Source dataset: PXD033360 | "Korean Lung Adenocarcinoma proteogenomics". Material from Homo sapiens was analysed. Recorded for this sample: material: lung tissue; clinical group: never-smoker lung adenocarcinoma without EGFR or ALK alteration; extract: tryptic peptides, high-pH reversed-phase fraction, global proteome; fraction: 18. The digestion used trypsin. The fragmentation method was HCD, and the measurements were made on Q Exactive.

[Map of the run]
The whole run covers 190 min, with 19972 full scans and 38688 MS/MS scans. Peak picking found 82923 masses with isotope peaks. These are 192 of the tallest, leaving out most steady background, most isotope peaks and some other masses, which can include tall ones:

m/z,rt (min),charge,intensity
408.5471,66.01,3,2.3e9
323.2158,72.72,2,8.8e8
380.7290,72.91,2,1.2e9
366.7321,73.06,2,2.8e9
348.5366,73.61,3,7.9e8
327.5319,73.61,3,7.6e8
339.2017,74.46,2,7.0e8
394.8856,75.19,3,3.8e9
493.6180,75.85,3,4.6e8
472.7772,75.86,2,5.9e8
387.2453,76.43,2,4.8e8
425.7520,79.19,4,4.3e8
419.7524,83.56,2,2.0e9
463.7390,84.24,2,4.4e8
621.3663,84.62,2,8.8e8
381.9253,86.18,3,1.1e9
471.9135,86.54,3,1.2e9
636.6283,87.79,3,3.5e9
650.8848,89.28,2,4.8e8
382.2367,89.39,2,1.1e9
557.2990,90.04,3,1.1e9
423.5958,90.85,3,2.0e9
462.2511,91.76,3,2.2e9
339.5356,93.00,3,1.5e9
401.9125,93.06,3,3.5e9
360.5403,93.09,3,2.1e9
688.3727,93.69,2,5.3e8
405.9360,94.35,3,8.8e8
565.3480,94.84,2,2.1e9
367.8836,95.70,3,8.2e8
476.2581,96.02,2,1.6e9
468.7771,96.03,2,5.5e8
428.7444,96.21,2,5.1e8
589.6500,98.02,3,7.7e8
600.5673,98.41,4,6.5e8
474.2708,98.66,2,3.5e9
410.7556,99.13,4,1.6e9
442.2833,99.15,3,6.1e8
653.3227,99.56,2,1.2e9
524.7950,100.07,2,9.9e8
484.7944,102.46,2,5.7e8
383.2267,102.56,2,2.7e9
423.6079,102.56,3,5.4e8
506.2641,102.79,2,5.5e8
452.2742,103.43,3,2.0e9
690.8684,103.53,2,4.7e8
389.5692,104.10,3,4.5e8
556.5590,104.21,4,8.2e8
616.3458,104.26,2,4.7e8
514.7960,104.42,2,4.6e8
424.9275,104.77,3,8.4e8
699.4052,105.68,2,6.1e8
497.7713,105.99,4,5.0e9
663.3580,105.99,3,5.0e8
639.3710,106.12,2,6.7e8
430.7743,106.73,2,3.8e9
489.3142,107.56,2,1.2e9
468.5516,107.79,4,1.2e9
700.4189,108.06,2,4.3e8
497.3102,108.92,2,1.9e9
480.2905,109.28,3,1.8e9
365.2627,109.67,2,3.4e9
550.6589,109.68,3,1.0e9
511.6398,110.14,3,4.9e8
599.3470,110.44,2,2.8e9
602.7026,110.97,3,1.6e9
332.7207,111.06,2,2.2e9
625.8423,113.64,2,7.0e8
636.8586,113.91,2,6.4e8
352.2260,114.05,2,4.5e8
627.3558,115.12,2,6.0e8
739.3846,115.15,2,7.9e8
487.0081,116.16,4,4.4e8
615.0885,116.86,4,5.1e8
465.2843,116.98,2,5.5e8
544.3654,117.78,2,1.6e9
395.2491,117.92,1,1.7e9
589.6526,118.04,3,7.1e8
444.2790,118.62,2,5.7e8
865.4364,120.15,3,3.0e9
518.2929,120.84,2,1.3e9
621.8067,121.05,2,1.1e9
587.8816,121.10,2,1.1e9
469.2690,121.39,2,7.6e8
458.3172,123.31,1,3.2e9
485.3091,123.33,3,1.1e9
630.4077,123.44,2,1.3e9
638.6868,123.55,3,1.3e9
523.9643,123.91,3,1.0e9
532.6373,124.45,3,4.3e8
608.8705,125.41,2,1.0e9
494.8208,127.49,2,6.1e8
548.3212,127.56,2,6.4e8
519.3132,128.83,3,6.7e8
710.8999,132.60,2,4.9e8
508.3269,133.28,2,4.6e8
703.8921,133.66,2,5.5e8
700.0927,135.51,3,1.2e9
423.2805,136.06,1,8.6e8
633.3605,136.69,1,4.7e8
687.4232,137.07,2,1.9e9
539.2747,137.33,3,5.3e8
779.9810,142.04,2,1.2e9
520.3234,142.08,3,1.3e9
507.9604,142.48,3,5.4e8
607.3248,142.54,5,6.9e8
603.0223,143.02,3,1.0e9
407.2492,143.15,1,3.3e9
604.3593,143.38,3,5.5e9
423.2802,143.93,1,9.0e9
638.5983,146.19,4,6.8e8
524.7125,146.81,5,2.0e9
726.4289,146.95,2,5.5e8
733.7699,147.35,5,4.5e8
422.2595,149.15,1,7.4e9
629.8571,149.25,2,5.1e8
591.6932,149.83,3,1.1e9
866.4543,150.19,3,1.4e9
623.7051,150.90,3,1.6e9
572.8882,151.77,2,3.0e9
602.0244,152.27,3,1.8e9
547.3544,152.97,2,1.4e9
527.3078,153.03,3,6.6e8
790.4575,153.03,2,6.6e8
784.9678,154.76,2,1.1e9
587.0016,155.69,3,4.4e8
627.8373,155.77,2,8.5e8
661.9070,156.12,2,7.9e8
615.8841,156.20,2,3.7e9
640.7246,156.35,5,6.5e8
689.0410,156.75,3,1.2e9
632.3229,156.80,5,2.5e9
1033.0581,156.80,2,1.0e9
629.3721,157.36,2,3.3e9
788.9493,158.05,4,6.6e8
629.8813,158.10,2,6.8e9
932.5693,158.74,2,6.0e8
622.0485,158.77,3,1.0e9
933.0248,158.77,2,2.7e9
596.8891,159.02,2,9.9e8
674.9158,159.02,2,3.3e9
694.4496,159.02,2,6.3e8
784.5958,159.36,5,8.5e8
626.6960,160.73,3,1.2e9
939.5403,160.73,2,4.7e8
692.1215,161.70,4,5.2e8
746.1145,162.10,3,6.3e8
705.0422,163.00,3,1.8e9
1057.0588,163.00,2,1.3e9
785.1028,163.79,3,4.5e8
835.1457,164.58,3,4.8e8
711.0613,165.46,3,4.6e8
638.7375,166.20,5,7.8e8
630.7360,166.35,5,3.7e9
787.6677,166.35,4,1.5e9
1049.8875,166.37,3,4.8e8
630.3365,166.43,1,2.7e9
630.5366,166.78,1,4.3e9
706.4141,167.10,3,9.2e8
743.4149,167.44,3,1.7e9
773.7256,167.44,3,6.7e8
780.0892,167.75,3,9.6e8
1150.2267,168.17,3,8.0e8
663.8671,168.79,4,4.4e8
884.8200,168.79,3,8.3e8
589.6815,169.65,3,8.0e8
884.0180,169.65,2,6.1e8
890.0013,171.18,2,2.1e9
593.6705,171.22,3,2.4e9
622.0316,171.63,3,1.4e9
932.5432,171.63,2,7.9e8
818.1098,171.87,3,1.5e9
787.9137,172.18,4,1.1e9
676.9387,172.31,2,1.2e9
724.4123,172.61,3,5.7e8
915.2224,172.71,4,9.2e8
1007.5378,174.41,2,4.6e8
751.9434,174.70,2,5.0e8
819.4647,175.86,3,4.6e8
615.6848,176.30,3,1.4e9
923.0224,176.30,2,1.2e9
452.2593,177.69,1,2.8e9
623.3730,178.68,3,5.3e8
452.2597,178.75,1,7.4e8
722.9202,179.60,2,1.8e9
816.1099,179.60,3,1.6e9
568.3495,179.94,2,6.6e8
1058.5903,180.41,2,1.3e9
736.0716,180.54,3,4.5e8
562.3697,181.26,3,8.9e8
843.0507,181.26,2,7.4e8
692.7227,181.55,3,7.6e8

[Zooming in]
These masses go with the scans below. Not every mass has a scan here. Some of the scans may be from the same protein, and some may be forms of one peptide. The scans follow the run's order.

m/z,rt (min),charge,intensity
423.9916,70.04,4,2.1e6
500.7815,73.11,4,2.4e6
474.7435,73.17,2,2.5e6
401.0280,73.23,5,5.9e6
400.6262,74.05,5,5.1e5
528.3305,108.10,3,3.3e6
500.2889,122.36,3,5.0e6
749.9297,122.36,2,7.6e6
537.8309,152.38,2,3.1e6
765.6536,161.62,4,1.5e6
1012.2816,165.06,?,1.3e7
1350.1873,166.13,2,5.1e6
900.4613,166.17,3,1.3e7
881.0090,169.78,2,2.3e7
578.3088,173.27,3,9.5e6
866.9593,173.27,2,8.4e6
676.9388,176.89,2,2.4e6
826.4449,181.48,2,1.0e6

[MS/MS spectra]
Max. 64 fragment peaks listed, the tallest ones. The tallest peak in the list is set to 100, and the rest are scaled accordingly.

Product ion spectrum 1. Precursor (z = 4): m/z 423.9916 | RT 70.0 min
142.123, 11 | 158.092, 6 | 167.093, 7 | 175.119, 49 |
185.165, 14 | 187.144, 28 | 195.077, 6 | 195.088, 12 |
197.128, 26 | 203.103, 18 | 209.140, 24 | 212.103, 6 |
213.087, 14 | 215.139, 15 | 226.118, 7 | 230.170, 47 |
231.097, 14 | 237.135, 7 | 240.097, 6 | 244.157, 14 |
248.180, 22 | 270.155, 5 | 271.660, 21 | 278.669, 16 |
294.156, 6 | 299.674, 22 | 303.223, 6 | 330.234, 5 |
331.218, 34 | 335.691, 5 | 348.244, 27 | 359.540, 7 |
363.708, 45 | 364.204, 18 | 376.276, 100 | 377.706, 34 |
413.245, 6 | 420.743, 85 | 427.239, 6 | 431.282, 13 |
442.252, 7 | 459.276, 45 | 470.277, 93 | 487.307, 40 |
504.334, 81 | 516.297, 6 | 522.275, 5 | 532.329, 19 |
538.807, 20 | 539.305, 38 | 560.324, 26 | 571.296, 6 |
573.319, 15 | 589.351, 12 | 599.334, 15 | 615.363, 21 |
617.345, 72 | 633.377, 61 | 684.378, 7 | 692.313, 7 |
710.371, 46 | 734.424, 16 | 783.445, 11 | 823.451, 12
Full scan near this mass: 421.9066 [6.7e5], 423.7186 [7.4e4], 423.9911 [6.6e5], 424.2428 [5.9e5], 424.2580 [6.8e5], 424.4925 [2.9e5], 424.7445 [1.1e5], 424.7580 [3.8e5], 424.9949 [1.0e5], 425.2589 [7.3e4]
Ion assignments: 175.119 is y1 | 278.669 is y4(2+) | 335.691 is y5(2+) | 364.204 is y6(2+) | 420.743 is y7(2+) | 470.277 is y8(2+) | 538.807 is y9(2+) | 359.540 is y9(3+) | 331.218 is b1 | 459.276 is b2 | 560.324 is b3 | 617.345 is b4 | 377.706 is b5(2+) | 427.239 is b6(2+) | 158.092 is y1-NH3 | 539.305 is y4-NH3 | 270.155 is y4-NH3(2+) | 710.371 is y6-NH3 | 823.451 is y7-NH3 | 442.252 is b2-NH3 | 599.334 is b4-H2O | 303.223 is a1 | 431.282 is a2 | 532.329 is a3 | 589.351 is a4 | 167.093 is int(GH-CO) | 195.088 is int(GH) | 209.140 is int(HV-CO) | 212.103 is int(NP) | 226.118 is int(PQ) | 237.135 is int(HV) | 294.156 is int(GHV) | 230.170 is whole tag
Potential peptides:
- (tmt)-TQTGHVLGNPQRR 99%
Source protein: E3 ubiquitin-protein ligase RNF213 (RNF213, Q63HN8)

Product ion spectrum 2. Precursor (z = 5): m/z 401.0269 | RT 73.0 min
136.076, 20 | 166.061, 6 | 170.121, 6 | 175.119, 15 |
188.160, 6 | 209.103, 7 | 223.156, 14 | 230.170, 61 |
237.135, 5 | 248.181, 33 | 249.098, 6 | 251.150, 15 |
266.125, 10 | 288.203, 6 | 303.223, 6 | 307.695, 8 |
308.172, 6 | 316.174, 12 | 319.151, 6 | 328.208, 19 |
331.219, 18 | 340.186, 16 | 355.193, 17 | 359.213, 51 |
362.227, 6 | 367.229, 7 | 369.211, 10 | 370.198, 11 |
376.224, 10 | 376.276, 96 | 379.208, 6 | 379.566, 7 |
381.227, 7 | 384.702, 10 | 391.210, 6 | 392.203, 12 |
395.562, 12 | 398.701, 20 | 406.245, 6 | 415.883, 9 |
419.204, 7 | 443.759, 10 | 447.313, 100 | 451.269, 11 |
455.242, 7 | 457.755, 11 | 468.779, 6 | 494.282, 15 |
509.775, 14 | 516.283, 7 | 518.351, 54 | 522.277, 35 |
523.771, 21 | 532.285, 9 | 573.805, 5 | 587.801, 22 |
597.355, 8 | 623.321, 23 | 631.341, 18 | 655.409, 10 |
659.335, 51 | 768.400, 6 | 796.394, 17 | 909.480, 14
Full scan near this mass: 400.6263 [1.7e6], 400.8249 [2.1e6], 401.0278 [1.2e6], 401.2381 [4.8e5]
Ion assignments: 376.276 is y1 | 447.313 is y2 | 518.351 is y3 | 655.409 is y4 | 328.208 is y4(2+) | 359.213 is b1 | 522.277 is b2 | 659.335 is b3 | 796.394 is b4 | 398.701 is b4(2+) | 909.480 is b5 | 455.242 is b5(2+) | 523.771 is b6(2+) | 587.801 is b7(2+) | 392.203 is b7(3+) | 623.321 is b8(2+) | 415.883 is b8(3+) | 468.779 is y7-NH3(2+) | 331.219 is a1 | 494.282 is a2 | 631.341 is a3 | 768.400 is a4 | 209.103 is int(HA) | 223.156 is int(HL-CO) | 237.135 is int(VH) | 251.150 is int(HL) | 266.125 is int(HQ) | 308.172 is int(AVH) | 379.208 is int(LHQ) | 136.076 is imm. Y | 230.170 is whole tag
Potential peptides:
- (tmt)-EYHHLHQAVHAAK(tmt) as its M+2 isotope 99%
Source protein: E3 ubiquitin-protein ligase RNF213 (RNF213, Q63HN8)

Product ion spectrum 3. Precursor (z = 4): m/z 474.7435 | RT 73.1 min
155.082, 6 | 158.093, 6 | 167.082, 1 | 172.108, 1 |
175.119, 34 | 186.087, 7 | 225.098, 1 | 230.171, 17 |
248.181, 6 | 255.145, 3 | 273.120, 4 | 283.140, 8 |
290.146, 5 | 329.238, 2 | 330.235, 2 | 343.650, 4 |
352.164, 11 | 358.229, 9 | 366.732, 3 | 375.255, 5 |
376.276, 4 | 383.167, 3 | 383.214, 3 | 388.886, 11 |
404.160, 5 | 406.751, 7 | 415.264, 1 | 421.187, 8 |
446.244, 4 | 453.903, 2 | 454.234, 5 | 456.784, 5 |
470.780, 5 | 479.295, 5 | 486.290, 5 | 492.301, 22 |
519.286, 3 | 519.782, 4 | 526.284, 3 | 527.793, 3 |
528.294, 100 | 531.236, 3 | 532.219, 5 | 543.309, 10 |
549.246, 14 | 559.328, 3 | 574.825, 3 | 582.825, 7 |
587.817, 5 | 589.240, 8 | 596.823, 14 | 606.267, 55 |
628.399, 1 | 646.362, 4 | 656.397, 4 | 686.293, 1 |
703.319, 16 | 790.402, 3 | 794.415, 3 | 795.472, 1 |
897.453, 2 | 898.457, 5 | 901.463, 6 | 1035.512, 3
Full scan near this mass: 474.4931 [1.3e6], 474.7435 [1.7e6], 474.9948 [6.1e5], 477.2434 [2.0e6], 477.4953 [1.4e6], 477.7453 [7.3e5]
Ion assignments: 175.119 is y1 | 290.146 is y2 | 421.187 is y3 | 549.246 is y4 | 606.267 is y5 | 703.319 is y6 | 352.164 is y6(2+) | 358.229 is b1 | 486.290 is b2 | 543.309 is b3 | 656.397 is b4 | 406.751 is b5(2+) | 470.780 is b6(2+) | 528.294 is b7(2+) | 596.823 is b8(2+) | 158.093 is y1-NH3 | 273.120 is y2-NH3 | 404.160 is y3-NH3 | 531.236 is y4-H2O | 532.219 is y4-NH3 | 589.240 is y5-NH3 | 686.293 is y6-NH3 | 343.650 is y6-NH3(2+) | 526.284 is b3-NH3 | 795.472 is b5-NH3 | 519.286 is b7-H2O(2+) | 519.782 is b7-NH3(2+) | 587.817 is b8-H2O(2+) | 330.235 is a1 | 628.399 is a4 | 155.082 is int(PG) | 186.087 is int(QG) | 283.140 is int(PGQ) | 230.171 is whole tag
Potential peptides:
- (tmt)-QQGLRQDHPGQMDR as its M+1 isotope 99%
Source protein: E3 ubiquitin-protein ligase RNF213 (RNF213, Q63HN8)

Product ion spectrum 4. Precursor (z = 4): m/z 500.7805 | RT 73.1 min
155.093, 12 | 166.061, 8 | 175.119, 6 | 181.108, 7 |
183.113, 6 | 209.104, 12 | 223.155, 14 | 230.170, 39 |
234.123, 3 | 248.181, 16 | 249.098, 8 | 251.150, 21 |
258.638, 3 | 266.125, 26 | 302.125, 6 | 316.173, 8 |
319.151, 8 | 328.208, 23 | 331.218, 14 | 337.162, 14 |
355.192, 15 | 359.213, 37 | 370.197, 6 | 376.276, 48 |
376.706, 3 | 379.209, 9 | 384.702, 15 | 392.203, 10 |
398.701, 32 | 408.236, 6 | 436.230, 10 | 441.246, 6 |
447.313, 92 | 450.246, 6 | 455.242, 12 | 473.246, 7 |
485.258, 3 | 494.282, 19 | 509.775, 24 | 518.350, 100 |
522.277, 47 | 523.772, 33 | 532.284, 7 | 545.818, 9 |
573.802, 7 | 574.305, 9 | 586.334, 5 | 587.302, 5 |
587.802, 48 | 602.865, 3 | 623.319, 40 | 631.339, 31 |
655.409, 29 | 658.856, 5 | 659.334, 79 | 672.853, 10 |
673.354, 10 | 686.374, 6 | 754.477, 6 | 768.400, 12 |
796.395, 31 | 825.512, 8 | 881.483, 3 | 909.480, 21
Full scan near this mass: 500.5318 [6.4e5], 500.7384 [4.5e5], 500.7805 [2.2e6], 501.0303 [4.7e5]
Ion assignments: 376.276 is y1 | 447.313 is y2 | 518.350 is y3 | 655.409 is y4 | 328.208 is y4(2+) | 754.477 is y5 | 825.512 is y6 | 545.818 is y8(2+) | 359.213 is b1 | 522.277 is b2 | 659.334 is b3 | 796.395 is b4 | 398.701 is b4(2+) | 909.480 is b5 | 455.242 is b5(2+) | 523.772 is b6(2+) | 587.802 is b7(2+) | 392.203 is b7(3+) | 623.319 is b8(2+) | 672.853 is b9(2+) | 331.218 is a1 | 494.282 is a2 | 631.339 is a3 | 768.400 is a4 | 881.483 is a5 | 181.108 is int(HA-CO) | 209.104 is int(HA) | 223.155 is int(HL-CO) | 251.150 is int(HL) | 266.125 is int(HQ) | 337.162 is int(HQA) | 379.209 is int(LHQ) | 436.230 is int(HQAV) | 450.246 is int(LHQA) | 230.170 is whole tag | 673.354 is b9(2+)+i
Potential peptides:
- (tmt)-EYHHLHQAVHAAK(tmt) as its M+1 isotope 99%
Source protein: E3 ubiquitin-protein ligase RNF213 (RNF213, Q63HN8)

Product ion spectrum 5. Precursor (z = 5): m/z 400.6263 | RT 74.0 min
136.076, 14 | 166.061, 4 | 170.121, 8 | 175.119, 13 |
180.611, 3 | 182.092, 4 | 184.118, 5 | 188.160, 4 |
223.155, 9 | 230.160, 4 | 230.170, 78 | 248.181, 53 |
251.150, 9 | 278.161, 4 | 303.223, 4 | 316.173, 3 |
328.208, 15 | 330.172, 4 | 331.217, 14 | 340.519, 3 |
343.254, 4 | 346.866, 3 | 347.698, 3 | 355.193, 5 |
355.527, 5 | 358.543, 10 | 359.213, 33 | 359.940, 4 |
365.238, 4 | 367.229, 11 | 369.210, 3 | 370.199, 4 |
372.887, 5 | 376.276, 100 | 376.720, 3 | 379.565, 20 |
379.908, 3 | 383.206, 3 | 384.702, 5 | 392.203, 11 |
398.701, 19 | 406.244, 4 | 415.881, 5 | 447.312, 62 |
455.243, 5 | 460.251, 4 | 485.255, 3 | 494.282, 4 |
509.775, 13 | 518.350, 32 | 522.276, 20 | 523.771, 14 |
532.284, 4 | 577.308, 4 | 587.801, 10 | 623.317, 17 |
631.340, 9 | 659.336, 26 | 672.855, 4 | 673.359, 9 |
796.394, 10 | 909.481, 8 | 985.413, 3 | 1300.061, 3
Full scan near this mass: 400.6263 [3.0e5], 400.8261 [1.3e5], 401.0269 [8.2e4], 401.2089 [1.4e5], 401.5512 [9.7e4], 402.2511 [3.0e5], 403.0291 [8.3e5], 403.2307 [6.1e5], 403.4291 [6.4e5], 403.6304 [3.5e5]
Ion assignments: 376.276 is y1 | 447.312 is y2 | 518.350 is y3 | 328.208 is y4(2+) | 359.213 is b1 | 522.276 is b2 | 659.336 is b3 | 330.172 is b3(2+) | 796.394 is b4 | 398.701 is b4(2+) | 909.481 is b5 | 455.243 is b5(2+) | 523.771 is b6(2+) | 587.801 is b7(2+) | 392.203 is b7(3+) | 623.317 is b8(2+) | 415.881 is b8(3+) | 672.855 is b9(2+) | 331.217 is a1 | 494.282 is a2 | 631.340 is a3 | 223.155 is int(HL-CO) | 251.150 is int(HL) | 136.076 is imm. Y | 230.170 is whole tag
Potential peptides:
- (tmt)-EYHHLHQAVHAAK(tmt) 99%
Source protein: E3 ubiquitin-protein ligase RNF213 (RNF213, Q63HN8)

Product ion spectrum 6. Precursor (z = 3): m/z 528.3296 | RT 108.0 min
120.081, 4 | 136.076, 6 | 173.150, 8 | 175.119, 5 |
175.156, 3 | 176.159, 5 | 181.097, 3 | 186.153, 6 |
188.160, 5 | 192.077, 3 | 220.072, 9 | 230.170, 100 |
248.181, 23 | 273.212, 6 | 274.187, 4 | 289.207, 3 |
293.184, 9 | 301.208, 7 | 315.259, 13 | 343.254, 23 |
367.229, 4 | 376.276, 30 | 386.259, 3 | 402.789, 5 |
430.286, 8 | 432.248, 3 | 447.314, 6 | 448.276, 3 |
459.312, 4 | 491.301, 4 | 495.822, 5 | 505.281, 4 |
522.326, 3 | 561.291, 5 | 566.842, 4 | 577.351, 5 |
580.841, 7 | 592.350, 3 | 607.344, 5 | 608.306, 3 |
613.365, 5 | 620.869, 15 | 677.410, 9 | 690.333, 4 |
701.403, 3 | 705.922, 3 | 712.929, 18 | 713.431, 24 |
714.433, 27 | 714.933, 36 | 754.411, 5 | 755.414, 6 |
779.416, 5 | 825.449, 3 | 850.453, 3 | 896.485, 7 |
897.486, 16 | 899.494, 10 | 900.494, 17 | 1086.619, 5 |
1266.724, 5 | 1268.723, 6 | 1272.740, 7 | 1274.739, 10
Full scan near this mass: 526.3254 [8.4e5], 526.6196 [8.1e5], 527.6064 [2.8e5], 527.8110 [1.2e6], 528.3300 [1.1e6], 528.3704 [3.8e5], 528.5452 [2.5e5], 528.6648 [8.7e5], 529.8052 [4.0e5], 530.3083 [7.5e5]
Ion assignments: 376.276 is y1 | 402.789 is y3(2+) | 495.822 is y5(2+) | 577.351 is y6(2+) | 620.869 is y7(2+) | 343.254 is b1 | 430.286 is b2 | 779.416 is b5 | 850.453 is b6 | 315.259 is a1 | 522.326 is precursor-H2O(3+) | 136.076 is imm. Y | 230.170 is whole tag
Potential peptides:
- (tmt)-LSYGEAK(tmt)K(tmt) 99%
Source protein: Double-stranded RNA-specific adenosine deaminase (ADAR, P55265)

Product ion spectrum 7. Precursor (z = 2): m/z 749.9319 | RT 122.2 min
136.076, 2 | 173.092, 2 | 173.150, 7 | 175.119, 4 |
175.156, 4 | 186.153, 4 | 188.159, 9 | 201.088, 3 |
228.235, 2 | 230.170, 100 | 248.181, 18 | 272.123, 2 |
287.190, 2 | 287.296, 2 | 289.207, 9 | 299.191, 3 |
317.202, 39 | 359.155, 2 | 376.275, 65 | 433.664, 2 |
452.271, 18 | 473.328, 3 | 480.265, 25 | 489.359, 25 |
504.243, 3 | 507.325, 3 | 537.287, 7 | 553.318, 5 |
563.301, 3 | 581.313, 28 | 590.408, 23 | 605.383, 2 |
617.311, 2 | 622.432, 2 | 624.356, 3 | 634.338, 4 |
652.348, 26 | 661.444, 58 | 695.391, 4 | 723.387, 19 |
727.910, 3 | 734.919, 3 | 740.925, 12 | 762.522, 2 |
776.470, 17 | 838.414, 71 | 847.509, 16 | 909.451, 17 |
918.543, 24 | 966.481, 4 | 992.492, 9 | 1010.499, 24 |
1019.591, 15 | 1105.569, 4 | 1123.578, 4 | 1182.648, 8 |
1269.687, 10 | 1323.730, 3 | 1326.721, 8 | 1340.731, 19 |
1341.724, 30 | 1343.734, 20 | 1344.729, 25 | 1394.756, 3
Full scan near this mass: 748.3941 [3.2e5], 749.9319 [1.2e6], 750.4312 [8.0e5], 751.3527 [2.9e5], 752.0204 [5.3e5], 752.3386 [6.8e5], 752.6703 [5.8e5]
Ion assignments: 376.275 is y1 | 489.359 is y2 | 590.408 is y3 | 661.444 is y4 | 776.470 is y5 | 847.509 is y6 | 918.543 is y7 | 1019.591 is y8 | 1182.648 is y9 | 317.202 is b1 | 480.265 is b2 | 581.313 is b3 | 652.348 is b4 | 723.387 is b5 | 838.414 is b6 | 909.451 is b7 | 1010.499 is b8 | 1123.578 is b9 | 563.301 is b3-H2O | 634.338 is b4-H2O | 992.492 is b8-H2O | 1105.569 is b9-H2O | 289.207 is a1 | 452.271 is a2 | 553.318 is a3 | 624.356 is a4 | 695.391 is a5 | 740.925 is precursor-H2O(2+) | 173.092 is int(TA) | 359.155 is int(TAAD) | 136.076 is imm. Y | 230.170 is whole tag
Potential peptides:
- (tmt)-SYTAADATLK(tmt) 99%
Source protein: Ubiquitin-like modifier-activating enzyme 6 (UBA6, A0AVT1)

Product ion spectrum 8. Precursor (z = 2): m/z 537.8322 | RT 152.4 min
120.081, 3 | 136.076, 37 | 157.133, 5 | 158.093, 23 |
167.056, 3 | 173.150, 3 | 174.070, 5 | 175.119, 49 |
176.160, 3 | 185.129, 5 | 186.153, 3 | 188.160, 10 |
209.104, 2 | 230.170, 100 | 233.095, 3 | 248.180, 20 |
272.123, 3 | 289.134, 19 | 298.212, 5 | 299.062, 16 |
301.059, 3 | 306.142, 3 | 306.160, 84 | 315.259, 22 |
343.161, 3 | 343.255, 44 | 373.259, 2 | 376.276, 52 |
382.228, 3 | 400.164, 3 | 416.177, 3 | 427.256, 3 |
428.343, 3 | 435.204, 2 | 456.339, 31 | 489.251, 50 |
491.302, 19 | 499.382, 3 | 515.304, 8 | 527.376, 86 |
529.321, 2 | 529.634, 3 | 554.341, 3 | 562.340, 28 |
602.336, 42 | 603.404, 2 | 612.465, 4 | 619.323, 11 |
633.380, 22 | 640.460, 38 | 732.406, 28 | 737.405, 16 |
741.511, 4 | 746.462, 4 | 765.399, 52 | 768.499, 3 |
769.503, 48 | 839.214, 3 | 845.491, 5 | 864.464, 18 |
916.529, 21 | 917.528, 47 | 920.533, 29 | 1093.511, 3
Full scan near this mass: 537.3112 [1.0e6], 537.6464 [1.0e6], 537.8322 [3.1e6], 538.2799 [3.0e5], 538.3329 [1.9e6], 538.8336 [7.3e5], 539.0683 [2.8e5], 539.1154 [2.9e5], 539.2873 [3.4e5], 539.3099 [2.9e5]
Ion assignments: 175.119 is y1 | 306.160 is y2 | 435.204 is y3 | 619.323 is y5 | 732.406 is y6 | 343.255 is b1 | 456.339 is b2 | 527.376 is b3 | 640.460 is b4 | 769.503 is b5 | 158.093 is y1-NH3 | 289.134 is y2-NH3 | 315.259 is a1 | 428.343 is a2 | 499.382 is a3 | 612.465 is a4 | 741.511 is a5 | 529.321 is precursor-NH3(2+) | 157.133 is int(LA-CO) | 185.129 is int(LA) | 298.212 is int(LAI) | 427.256 is int(LAIE) | 230.170 is whole tag
Potential peptides:
- (tmt)-ILAIEMR 99%
Source protein: E3 ubiquitin-protein ligase RNF213 (RNF213, Q63HN8)
Probable co-eluting peptide: (tmt)-SGDLYVLAADK(tmt) (3+, m/z 537.31): 376.276 is y1 | 489.251 is b3 | 491.302 is y2 | 562.340 is y3 | 602.336 is b4 | 633.380 is y4 | 746.462 is y5 | 765.399 is b5 | 864.464 is b6

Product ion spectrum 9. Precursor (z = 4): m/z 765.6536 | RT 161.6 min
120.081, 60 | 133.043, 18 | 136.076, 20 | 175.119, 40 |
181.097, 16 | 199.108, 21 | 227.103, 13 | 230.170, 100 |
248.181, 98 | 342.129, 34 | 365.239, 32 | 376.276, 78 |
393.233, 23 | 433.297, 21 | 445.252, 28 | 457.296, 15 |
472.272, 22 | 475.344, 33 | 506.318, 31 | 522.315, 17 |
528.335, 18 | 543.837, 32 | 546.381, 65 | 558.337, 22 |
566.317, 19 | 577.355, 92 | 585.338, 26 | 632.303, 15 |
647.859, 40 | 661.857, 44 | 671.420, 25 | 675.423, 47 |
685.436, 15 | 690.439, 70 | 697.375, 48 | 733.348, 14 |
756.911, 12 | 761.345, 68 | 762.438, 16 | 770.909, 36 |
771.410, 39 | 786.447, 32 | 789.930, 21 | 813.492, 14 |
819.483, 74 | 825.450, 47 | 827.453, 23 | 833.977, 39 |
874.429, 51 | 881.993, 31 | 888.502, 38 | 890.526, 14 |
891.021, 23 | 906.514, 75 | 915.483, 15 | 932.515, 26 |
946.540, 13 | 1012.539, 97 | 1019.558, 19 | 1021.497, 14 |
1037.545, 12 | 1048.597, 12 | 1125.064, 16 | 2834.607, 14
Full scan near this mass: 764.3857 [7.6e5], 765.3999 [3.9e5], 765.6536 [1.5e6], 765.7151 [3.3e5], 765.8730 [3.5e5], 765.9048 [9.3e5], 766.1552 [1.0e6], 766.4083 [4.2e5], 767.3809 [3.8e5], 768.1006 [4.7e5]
Ion assignments: 175.119 is y1 | 445.252 is y4 | 558.337 is y5 | 671.420 is y6 | 786.447 is y7 | 915.483 is y8 | 1012.539 is y9 | 457.296 is b2 | 528.335 is b3 | 762.438 is b5 | 120.081 is imm. F | 230.170 is whole tag
Potential peptides:
- (tmt)-NLAFSPATM(ox)AHAFLPTMPEDLLAQAR as its M+1 isotope 45%
- (tmt)-NLAFSPATMAHAFLPTM(ox)PEDLLAQAR as its M+1 isotope 35%
- (tmt)-NLAFSP(ox)ATMAHAFLPTMPEDLLAQAR as its M+1 isotope 5%
- (tmt)-NLAFSPATMAHAFLP(ox)TMPEDLLAQAR as its M+1 isotope 5%
Source protein: E3 ubiquitin-protein ligase RNF213 (RNF213, Q63HN8)

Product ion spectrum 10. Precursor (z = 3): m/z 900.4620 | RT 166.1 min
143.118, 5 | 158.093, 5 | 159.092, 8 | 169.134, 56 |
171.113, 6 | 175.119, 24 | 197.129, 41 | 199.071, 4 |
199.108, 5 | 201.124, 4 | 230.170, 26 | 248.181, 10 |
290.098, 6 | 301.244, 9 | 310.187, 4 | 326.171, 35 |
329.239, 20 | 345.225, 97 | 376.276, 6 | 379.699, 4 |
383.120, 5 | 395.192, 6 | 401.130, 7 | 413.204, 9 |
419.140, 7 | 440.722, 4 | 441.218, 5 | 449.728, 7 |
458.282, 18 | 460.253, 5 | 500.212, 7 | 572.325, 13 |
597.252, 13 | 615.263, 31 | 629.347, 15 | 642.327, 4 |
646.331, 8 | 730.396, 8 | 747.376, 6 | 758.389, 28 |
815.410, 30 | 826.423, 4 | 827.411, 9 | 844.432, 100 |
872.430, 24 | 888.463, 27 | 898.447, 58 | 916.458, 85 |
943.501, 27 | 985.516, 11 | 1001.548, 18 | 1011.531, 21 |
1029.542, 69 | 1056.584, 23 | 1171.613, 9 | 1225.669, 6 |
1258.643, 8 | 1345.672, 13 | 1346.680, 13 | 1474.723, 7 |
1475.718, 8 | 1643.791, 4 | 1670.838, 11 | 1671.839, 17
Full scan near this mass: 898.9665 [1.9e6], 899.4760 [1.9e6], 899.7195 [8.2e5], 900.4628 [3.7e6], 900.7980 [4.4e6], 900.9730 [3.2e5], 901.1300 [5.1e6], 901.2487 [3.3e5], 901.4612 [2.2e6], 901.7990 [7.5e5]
Ion assignments: 175.119 is y1 | 345.225 is y3 | 460.253 is y4 | 646.331 is y5 | 747.376 is y6 | 844.432 is y7 | 943.501 is y8 | 1056.584 is y9 | 1171.613 is y10 | 1258.643 is y11 | 1345.672 is y12 | 1474.723 is y13 | 1670.838 is y15 | 329.239 is b1 | 458.282 is b2 | 572.325 is b3 | 629.347 is b4 | 758.389 is b5 | 815.410 is b6 | 916.458 is b7 | 1029.542 is b8 | 1225.669 is b10 | 1643.791 is b14 | 158.093 is y1-NH3 | 826.423 is y7-H2O | 827.411 is y7-NH3 | 898.447 is b7-H2O | 1011.531 is b8-H2O | 301.244 is a1 | 730.396 is a5 | 888.463 is a7 | 1001.548 is a8 | 143.118 is int(GI-CO) | 169.134 is int(PV-CO) | 171.113 is int(GI) | 197.129 is int(PV) | 199.108 is int(PT) | 290.098 is int(SSD) | 326.171 is int(PVE) | 413.204 is int(PVES) | 419.140 is int(ESSD) | 500.212 is int(PTWD) | 615.263 is int(PVESSD) | 159.092 is imm. W | 230.170 is whole tag | 1346.680 is y12+i | 1475.718 is y13+i | 1671.839 is y15+i
Potential peptides:
- (tmt)-VENGEGTIPVESSDIVPTWDGIR 99%
Source protein: Double-stranded RNA-specific adenosine deaminase (ADAR, P55265)

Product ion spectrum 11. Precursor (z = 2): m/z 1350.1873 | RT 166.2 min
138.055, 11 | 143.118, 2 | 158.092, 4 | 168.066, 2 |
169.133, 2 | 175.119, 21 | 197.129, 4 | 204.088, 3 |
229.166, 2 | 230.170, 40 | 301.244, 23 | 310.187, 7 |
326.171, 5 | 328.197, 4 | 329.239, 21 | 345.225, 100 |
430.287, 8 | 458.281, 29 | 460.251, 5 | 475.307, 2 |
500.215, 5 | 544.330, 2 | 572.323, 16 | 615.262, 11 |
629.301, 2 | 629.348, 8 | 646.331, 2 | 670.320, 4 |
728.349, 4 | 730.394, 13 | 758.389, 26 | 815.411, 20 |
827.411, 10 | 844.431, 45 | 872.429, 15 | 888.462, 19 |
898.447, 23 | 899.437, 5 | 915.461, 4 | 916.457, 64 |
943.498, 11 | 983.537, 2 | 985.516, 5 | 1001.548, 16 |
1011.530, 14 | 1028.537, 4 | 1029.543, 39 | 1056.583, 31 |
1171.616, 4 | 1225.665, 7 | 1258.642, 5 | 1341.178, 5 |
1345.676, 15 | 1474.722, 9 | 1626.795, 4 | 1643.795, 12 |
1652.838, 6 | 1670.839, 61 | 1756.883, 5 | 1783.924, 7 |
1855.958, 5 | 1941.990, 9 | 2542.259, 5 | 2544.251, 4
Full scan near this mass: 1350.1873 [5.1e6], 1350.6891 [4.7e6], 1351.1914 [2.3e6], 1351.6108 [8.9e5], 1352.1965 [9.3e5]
The same neutral mass as scan 10, at another charge and at about the same time. Shared peaks include scan 10's y7, y8, y9, y10, y11, y12, y13 and y15.
Ion assignments: 175.119 is y1 | 345.225 is y3 | 460.251 is y4 | 646.331 is y5 | 844.431 is y7 | 943.498 is y8 | 1056.583 is y9 | 1171.616 is y10 | 1258.642 is y11 | 1345.676 is y12 | 1474.722 is y13 | 1670.839 is y15 | 1783.924 is y16 | 1941.990 is y18 | 329.239 is b1 | 458.281 is b2 | 572.323 is b3 | 629.348 is b4 | 758.389 is b5 | 815.411 is b6 | 916.457 is b7 | 1029.543 is b8 | 1225.665 is b10 | 1643.795 is b14 | 1756.883 is b15 | 1855.958 is b16 | 158.092 is y1-NH3 | 328.197 is y3-NH3 | 629.301 is y5-NH3 | 827.411 is y7-NH3 | 1652.838 is y15-H2O | 898.447 is b7-H2O | 899.437 is b7-NH3 | 1011.530 is b8-H2O | 301.244 is a1 | 430.287 is a2 | 544.330 is a3 | 730.394 is a5 | 888.462 is a7 | 1001.548 is a8 | 1341.178 is precursor-H2O(2+) | 169.133 is int(PV-CO) | 197.129 is int(PV) | 326.171 is int(PVE) | 500.215 is int(PTWD) | 615.262 is int(PVESSD) | 670.320 is int(PTWDGI) | 230.170 is whole tag
Potential peptides:
- (tmt)-VENGEGTIPVESSDIVPTWDGIR 99%
Source protein: Double-stranded RNA-specific adenosine deaminase (ADAR, P55265)

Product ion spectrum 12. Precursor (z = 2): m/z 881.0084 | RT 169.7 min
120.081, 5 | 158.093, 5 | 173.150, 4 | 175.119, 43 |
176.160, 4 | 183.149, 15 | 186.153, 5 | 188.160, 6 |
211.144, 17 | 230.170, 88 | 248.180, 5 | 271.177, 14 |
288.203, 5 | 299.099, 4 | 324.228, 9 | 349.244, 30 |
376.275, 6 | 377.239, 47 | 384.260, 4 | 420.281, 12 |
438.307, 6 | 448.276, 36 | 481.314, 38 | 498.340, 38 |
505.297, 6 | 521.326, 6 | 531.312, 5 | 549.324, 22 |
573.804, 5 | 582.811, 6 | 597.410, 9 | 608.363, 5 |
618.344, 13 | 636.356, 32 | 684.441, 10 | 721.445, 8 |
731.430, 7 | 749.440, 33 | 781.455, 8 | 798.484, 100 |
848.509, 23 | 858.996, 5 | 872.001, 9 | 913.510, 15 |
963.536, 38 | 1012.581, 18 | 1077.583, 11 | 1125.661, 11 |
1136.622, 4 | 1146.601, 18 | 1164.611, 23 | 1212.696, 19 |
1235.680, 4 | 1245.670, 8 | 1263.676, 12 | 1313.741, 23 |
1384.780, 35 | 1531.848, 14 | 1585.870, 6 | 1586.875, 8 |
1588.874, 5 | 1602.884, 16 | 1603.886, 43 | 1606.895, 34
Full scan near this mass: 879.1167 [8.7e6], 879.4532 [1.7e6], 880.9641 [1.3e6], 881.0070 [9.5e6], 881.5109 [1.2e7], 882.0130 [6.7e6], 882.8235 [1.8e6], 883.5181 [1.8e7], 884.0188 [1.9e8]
Ion assignments: 175.119 is y1 | 288.203 is y2 | 498.340 is y4 | 597.410 is y5 | 684.441 is y6 | 798.484 is y7 | 913.510 is y8 | 1012.581 is y9 | 1125.661 is y10 | 1212.696 is y11 | 1313.741 is y12 | 1384.780 is y13 | 377.239 is b1 | 448.276 is b2 | 549.324 is b3 | 636.356 is b4 | 749.440 is b5 | 848.509 is b6 | 963.536 is b7 | 1077.583 is b8 | 1164.611 is b9 | 1263.676 is b10 | 158.093 is y1-NH3 | 271.177 is y2-NH3 | 384.260 is y3-NH3 | 481.314 is y4-NH3 | 781.455 is y7-NH3 | 531.312 is b3-H2O | 618.344 is b4-H2O | 731.430 is b5-H2O | 1146.601 is b9-H2O | 1245.670 is b10-H2O | 349.244 is a1 | 420.281 is a2 | 521.326 is a3 | 608.363 is a4 | 721.445 is a5 | 1136.622 is a9 | 1235.680 is a10 | 872.001 is precursor-H2O(2+) | 183.149 is int(PL-CO) | 211.144 is int(PL) | 324.228 is int(PLL) | 120.081 is imm. F | 230.170 is whole tag
Potential peptides:
- (tmt)-FATSLVDNSVPLLR 99%
Source protein: E3 ubiquitin-protein ligase RNF213 (RNF213, Q63HN8)

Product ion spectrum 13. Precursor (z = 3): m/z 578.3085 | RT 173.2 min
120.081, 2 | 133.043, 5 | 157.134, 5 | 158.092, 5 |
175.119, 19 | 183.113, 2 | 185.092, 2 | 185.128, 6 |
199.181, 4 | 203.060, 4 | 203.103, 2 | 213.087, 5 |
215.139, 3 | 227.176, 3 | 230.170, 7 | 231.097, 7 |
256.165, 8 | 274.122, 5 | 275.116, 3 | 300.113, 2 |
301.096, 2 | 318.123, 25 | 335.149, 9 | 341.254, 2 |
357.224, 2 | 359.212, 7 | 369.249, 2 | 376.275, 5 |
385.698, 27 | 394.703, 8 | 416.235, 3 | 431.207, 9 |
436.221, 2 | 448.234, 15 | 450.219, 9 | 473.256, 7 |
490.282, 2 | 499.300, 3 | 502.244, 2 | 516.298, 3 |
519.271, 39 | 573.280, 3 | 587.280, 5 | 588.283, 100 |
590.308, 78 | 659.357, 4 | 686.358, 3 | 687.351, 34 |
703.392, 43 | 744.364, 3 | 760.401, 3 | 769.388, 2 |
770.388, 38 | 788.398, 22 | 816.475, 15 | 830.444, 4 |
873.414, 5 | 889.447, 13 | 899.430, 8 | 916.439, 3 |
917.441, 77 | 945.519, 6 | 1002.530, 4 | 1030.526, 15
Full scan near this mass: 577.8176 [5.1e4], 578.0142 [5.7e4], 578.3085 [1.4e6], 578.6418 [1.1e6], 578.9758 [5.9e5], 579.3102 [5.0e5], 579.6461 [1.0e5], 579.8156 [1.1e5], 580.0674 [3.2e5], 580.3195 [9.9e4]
Ion assignments: 175.119 is y1 | 335.149 is y2 | 448.234 is y3 | 519.271 is y4 | 590.308 is y5 | 703.392 is y6 | 816.475 is y7 | 945.519 is y8 | 359.212 is b1 | 416.235 is b2 | 473.256 is b3 | 588.283 is b4 | 687.351 is b5 | 788.398 is b6 | 917.441 is b7 | 1030.526 is b8 | 158.092 is y1-NH3 | 318.123 is y2-NH3 | 431.207 is y3-NH3 | 502.244 is y4-NH3 | 573.280 is y5-NH3 | 770.388 is b6-H2O | 899.430 is b7-H2O | 659.357 is a5 | 760.401 is a6 | 889.447 is a7 | 1002.530 is a8 | 157.134 is int(LA-CO) | 185.128 is int(LA) | 199.181 is int(LL-CO) | 203.103 is int(TE-CO) | 213.087 is int(TE-H2O) | 227.176 is int(LL) | 231.097 is int(TE) | 256.165 is int(LAA) | 274.122 is int(LC(cam)) | 369.249 is int(LLAA) | 133.043 is imm. C(cam) | 230.170 is whole tag
Potential peptides:
- (tmt)-EGGDVTELLAALC(cam)R 99%
Source protein: E3 ubiquitin-protein ligase RNF213 (RNF213, Q63HN8)

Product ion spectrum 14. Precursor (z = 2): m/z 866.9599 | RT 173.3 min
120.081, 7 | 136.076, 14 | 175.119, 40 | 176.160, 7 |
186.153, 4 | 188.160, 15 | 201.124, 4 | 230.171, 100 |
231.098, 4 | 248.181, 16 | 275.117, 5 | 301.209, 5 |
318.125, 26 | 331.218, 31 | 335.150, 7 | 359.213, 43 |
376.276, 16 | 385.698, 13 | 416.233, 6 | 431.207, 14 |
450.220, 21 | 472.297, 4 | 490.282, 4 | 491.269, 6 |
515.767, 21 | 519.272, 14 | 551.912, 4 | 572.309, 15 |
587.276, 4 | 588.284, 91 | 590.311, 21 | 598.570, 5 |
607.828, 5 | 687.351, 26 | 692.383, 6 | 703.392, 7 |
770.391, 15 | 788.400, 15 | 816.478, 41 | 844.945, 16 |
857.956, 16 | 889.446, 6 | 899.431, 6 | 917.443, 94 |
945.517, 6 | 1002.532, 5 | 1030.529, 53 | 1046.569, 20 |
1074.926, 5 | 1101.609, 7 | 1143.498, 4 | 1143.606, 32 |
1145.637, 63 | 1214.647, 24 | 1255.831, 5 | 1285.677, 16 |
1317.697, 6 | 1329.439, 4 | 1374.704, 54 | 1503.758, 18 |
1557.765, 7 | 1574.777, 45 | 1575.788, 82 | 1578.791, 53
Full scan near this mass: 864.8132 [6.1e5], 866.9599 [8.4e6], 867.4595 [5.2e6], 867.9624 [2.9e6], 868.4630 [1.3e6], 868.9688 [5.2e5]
Same neutral mass as scan 13, at another charge and at about the same time. Recurring here: scan 13's b8, y1, y2, y4, y5, y6, y7 and y8.
Ion assignments: 175.119 is y1 | 335.150 is y2 | 519.272 is y4 | 590.311 is y5 | 703.392 is y6 | 816.478 is y7 | 945.517 is y8 | 1046.569 is y9 | 1145.637 is y10 | 1317.697 is y12 | 1374.704 is y13 | 359.213 is b1 | 416.233 is b2 | 588.284 is b4 | 687.351 is b5 | 788.400 is b6 | 917.443 is b7 | 1030.529 is b8 | 1143.606 is b9 | 1214.647 is b10 | 1285.677 is b11 | 318.125 is y2-NH3 | 431.207 is y3-NH3 | 770.391 is b6-H2O | 899.431 is b7-H2O | 331.218 is a1 | 889.446 is a7 | 1002.532 is a8 | 857.956 is precursor-H2O(2+) | 201.124 is int(VT) | 231.098 is int(TE) | 230.171 is whole tag
Potential peptides:
- (tmt)-EGGDVTELLAALC(cam)R 99%
Source protein: E3 ubiquitin-protein ligase RNF213 (RNF213, Q63HN8)

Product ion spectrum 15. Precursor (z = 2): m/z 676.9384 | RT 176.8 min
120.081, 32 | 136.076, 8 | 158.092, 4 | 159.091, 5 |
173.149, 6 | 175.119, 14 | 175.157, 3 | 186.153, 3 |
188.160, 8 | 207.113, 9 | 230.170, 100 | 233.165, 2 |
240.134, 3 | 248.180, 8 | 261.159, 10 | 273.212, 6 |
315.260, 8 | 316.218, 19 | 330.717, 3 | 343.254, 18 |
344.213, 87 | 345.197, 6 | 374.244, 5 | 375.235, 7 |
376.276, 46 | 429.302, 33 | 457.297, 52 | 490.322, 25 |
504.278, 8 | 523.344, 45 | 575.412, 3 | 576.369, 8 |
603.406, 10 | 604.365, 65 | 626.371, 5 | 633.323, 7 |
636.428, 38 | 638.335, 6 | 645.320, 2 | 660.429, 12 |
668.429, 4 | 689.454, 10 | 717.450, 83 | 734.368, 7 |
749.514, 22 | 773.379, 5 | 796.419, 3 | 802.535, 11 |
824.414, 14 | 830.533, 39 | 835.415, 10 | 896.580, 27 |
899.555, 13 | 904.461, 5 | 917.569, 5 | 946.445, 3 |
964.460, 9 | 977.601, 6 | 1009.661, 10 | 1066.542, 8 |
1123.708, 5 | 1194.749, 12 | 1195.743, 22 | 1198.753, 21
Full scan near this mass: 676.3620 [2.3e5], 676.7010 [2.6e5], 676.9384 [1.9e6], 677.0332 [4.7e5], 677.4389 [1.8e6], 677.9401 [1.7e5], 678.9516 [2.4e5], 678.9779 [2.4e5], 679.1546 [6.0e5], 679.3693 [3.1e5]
Ion assignments: 376.276 is y1 | 523.344 is y2 | 636.428 is y3 | 749.514 is y4 | 896.580 is y5 | 1009.661 is y6 | 344.213 is b1 | 457.297 is b2 | 604.365 is b3 | 717.450 is b4 | 830.533 is b5 | 977.601 is b6 | 316.218 is a1 | 429.302 is a2 | 576.369 is a3 | 689.454 is a4 | 802.535 is a5 | 668.429 is precursor-NH3(2+) | 233.165 is int(IF-CO) | 261.159 is int(IF) | 374.244 is int(IFL) | 120.081 is imm. F | 230.170 is whole tag
Potential peptides:
- (tmt)-NIFLLFK(tmt) 99%
Source protein: Double-stranded RNA-specific adenosine deaminase (ADAR, P55265)
Probable co-eluting peptide: (tmt)-LFIGGLSFETTEESLR (3+, m/z 676.70): 175.119 is y1 | 375.235 is y3 | 490.322 is b2 | 504.278 is y4 | 603.406 is b3 | 633.323 is y5 | 660.429 is b4 | 734.368 is y6 | 835.415 is y7 | 917.569 is b7 | 964.460 is y8

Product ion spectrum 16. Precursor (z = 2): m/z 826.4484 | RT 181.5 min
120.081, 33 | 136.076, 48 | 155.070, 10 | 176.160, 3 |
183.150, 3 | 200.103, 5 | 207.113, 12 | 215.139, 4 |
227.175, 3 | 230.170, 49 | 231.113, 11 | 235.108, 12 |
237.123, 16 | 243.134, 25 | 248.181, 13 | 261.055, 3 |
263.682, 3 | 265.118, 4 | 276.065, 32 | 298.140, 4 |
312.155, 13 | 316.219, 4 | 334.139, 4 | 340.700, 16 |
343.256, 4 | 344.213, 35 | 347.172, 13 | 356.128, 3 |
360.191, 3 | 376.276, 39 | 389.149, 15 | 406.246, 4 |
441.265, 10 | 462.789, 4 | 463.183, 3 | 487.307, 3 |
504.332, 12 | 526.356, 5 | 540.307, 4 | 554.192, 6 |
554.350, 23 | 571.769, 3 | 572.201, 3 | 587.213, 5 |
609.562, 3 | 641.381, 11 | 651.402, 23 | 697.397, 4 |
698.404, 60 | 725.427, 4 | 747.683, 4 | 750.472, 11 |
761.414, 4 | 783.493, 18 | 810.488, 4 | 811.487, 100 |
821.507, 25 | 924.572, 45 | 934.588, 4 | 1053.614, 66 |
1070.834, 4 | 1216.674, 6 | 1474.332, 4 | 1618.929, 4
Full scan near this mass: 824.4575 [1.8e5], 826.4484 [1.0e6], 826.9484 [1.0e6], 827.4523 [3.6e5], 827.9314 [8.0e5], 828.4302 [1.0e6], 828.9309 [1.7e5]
Ion assignments: 237.123 is y2 | 344.213 is b1 | 441.265 is b2 | 554.350 is b3 | 641.381 is b4 | 698.404 is b5 | 811.487 is b6 | 924.572 is b7 | 1053.614 is b8 | 1216.674 is b9 | 347.172 is y3-H2O | 316.219 is a1 | 526.356 is a3 | 783.493 is a6 | 200.103 is int(AQ) | 207.113 is int(YA-CO) | 215.139 is int(LE-CO) | 227.175 is int(LL) | 235.108 is int(YA) | 243.134 is int(LE) | 120.081 is imm. F | 136.076 is imm. Y | 230.170 is whole tag
Potential peptides:
- (tmt)-NPISGLLEYAQFA 99%
Source protein: Double-stranded RNA-specific adenosine deaminase (ADAR, P55265)

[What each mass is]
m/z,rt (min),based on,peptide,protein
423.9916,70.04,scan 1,(tmt)-TQTGHVLGNPQRR,RNF213
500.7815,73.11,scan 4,(tmt)-EYHHLHQAVHAAK(tmt) as its M+1 isotope,RNF213
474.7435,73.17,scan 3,(tmt)-QQGLRQDHPGQMDR as its M+1 isotope,RNF213
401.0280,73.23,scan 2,(tmt)-EYHHLHQAVHAAK(tmt) as its M+2 isotope,RNF213
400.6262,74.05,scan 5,(tmt)-EYHHLHQAVHAAK(tmt),RNF213
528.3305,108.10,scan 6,(tmt)-LSYGEAK(tmt)K(tmt),ADAR
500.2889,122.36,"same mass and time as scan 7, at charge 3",(tmt)-SYTAADATLK(tmt),UBA6
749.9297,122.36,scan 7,(tmt)-SYTAADATLK(tmt),UBA6
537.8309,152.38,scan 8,(tmt)-ILAIEMR,RNF213
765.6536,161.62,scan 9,(tmt)-NLAFSPATM(ox)AHAFLPTMPEDLLAQAR as its M+1 isotope (site uncertain),RNF213
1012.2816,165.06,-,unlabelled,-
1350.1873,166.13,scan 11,(tmt)-VENGEGTIPVESSDIVPTWDGIR,ADAR
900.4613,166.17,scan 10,(tmt)-VENGEGTIPVESSDIVPTWDGIR,ADAR
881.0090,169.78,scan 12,(tmt)-FATSLVDNSVPLLR,RNF213
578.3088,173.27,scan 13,(tmt)-EGGDVTELLAALC(cam)R,RNF213
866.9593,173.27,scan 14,(tmt)-EGGDVTELLAALC(cam)R,RNF213
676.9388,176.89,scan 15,(tmt)-NIFLLFK(tmt),ADAR
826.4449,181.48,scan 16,(tmt)-NPISGLLEYAQFA,ADAR

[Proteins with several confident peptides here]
- Scans 1, 2, 3, 4, 5, 8, 9, 12, 13 and 14: 7 peptides of E3 ubiquitin-protein ligase RNF213 (RNF213, Q63HN8). These scans cover residues 1345-1357, 1665-1678, 2403-2409, 4313-4326, 4418-4431, 4467-4492 and 4553-4565 of its 5207 residues.
- Scans 6, 10, 11, 15 and 16: 4 peptides of Double-stranded RNA-specific adenosine deaminase (ADAR, P55265). These scans cover residues 503-515, 1004-1026, 1160-1166 and 1180-1187 of its 1226 residues.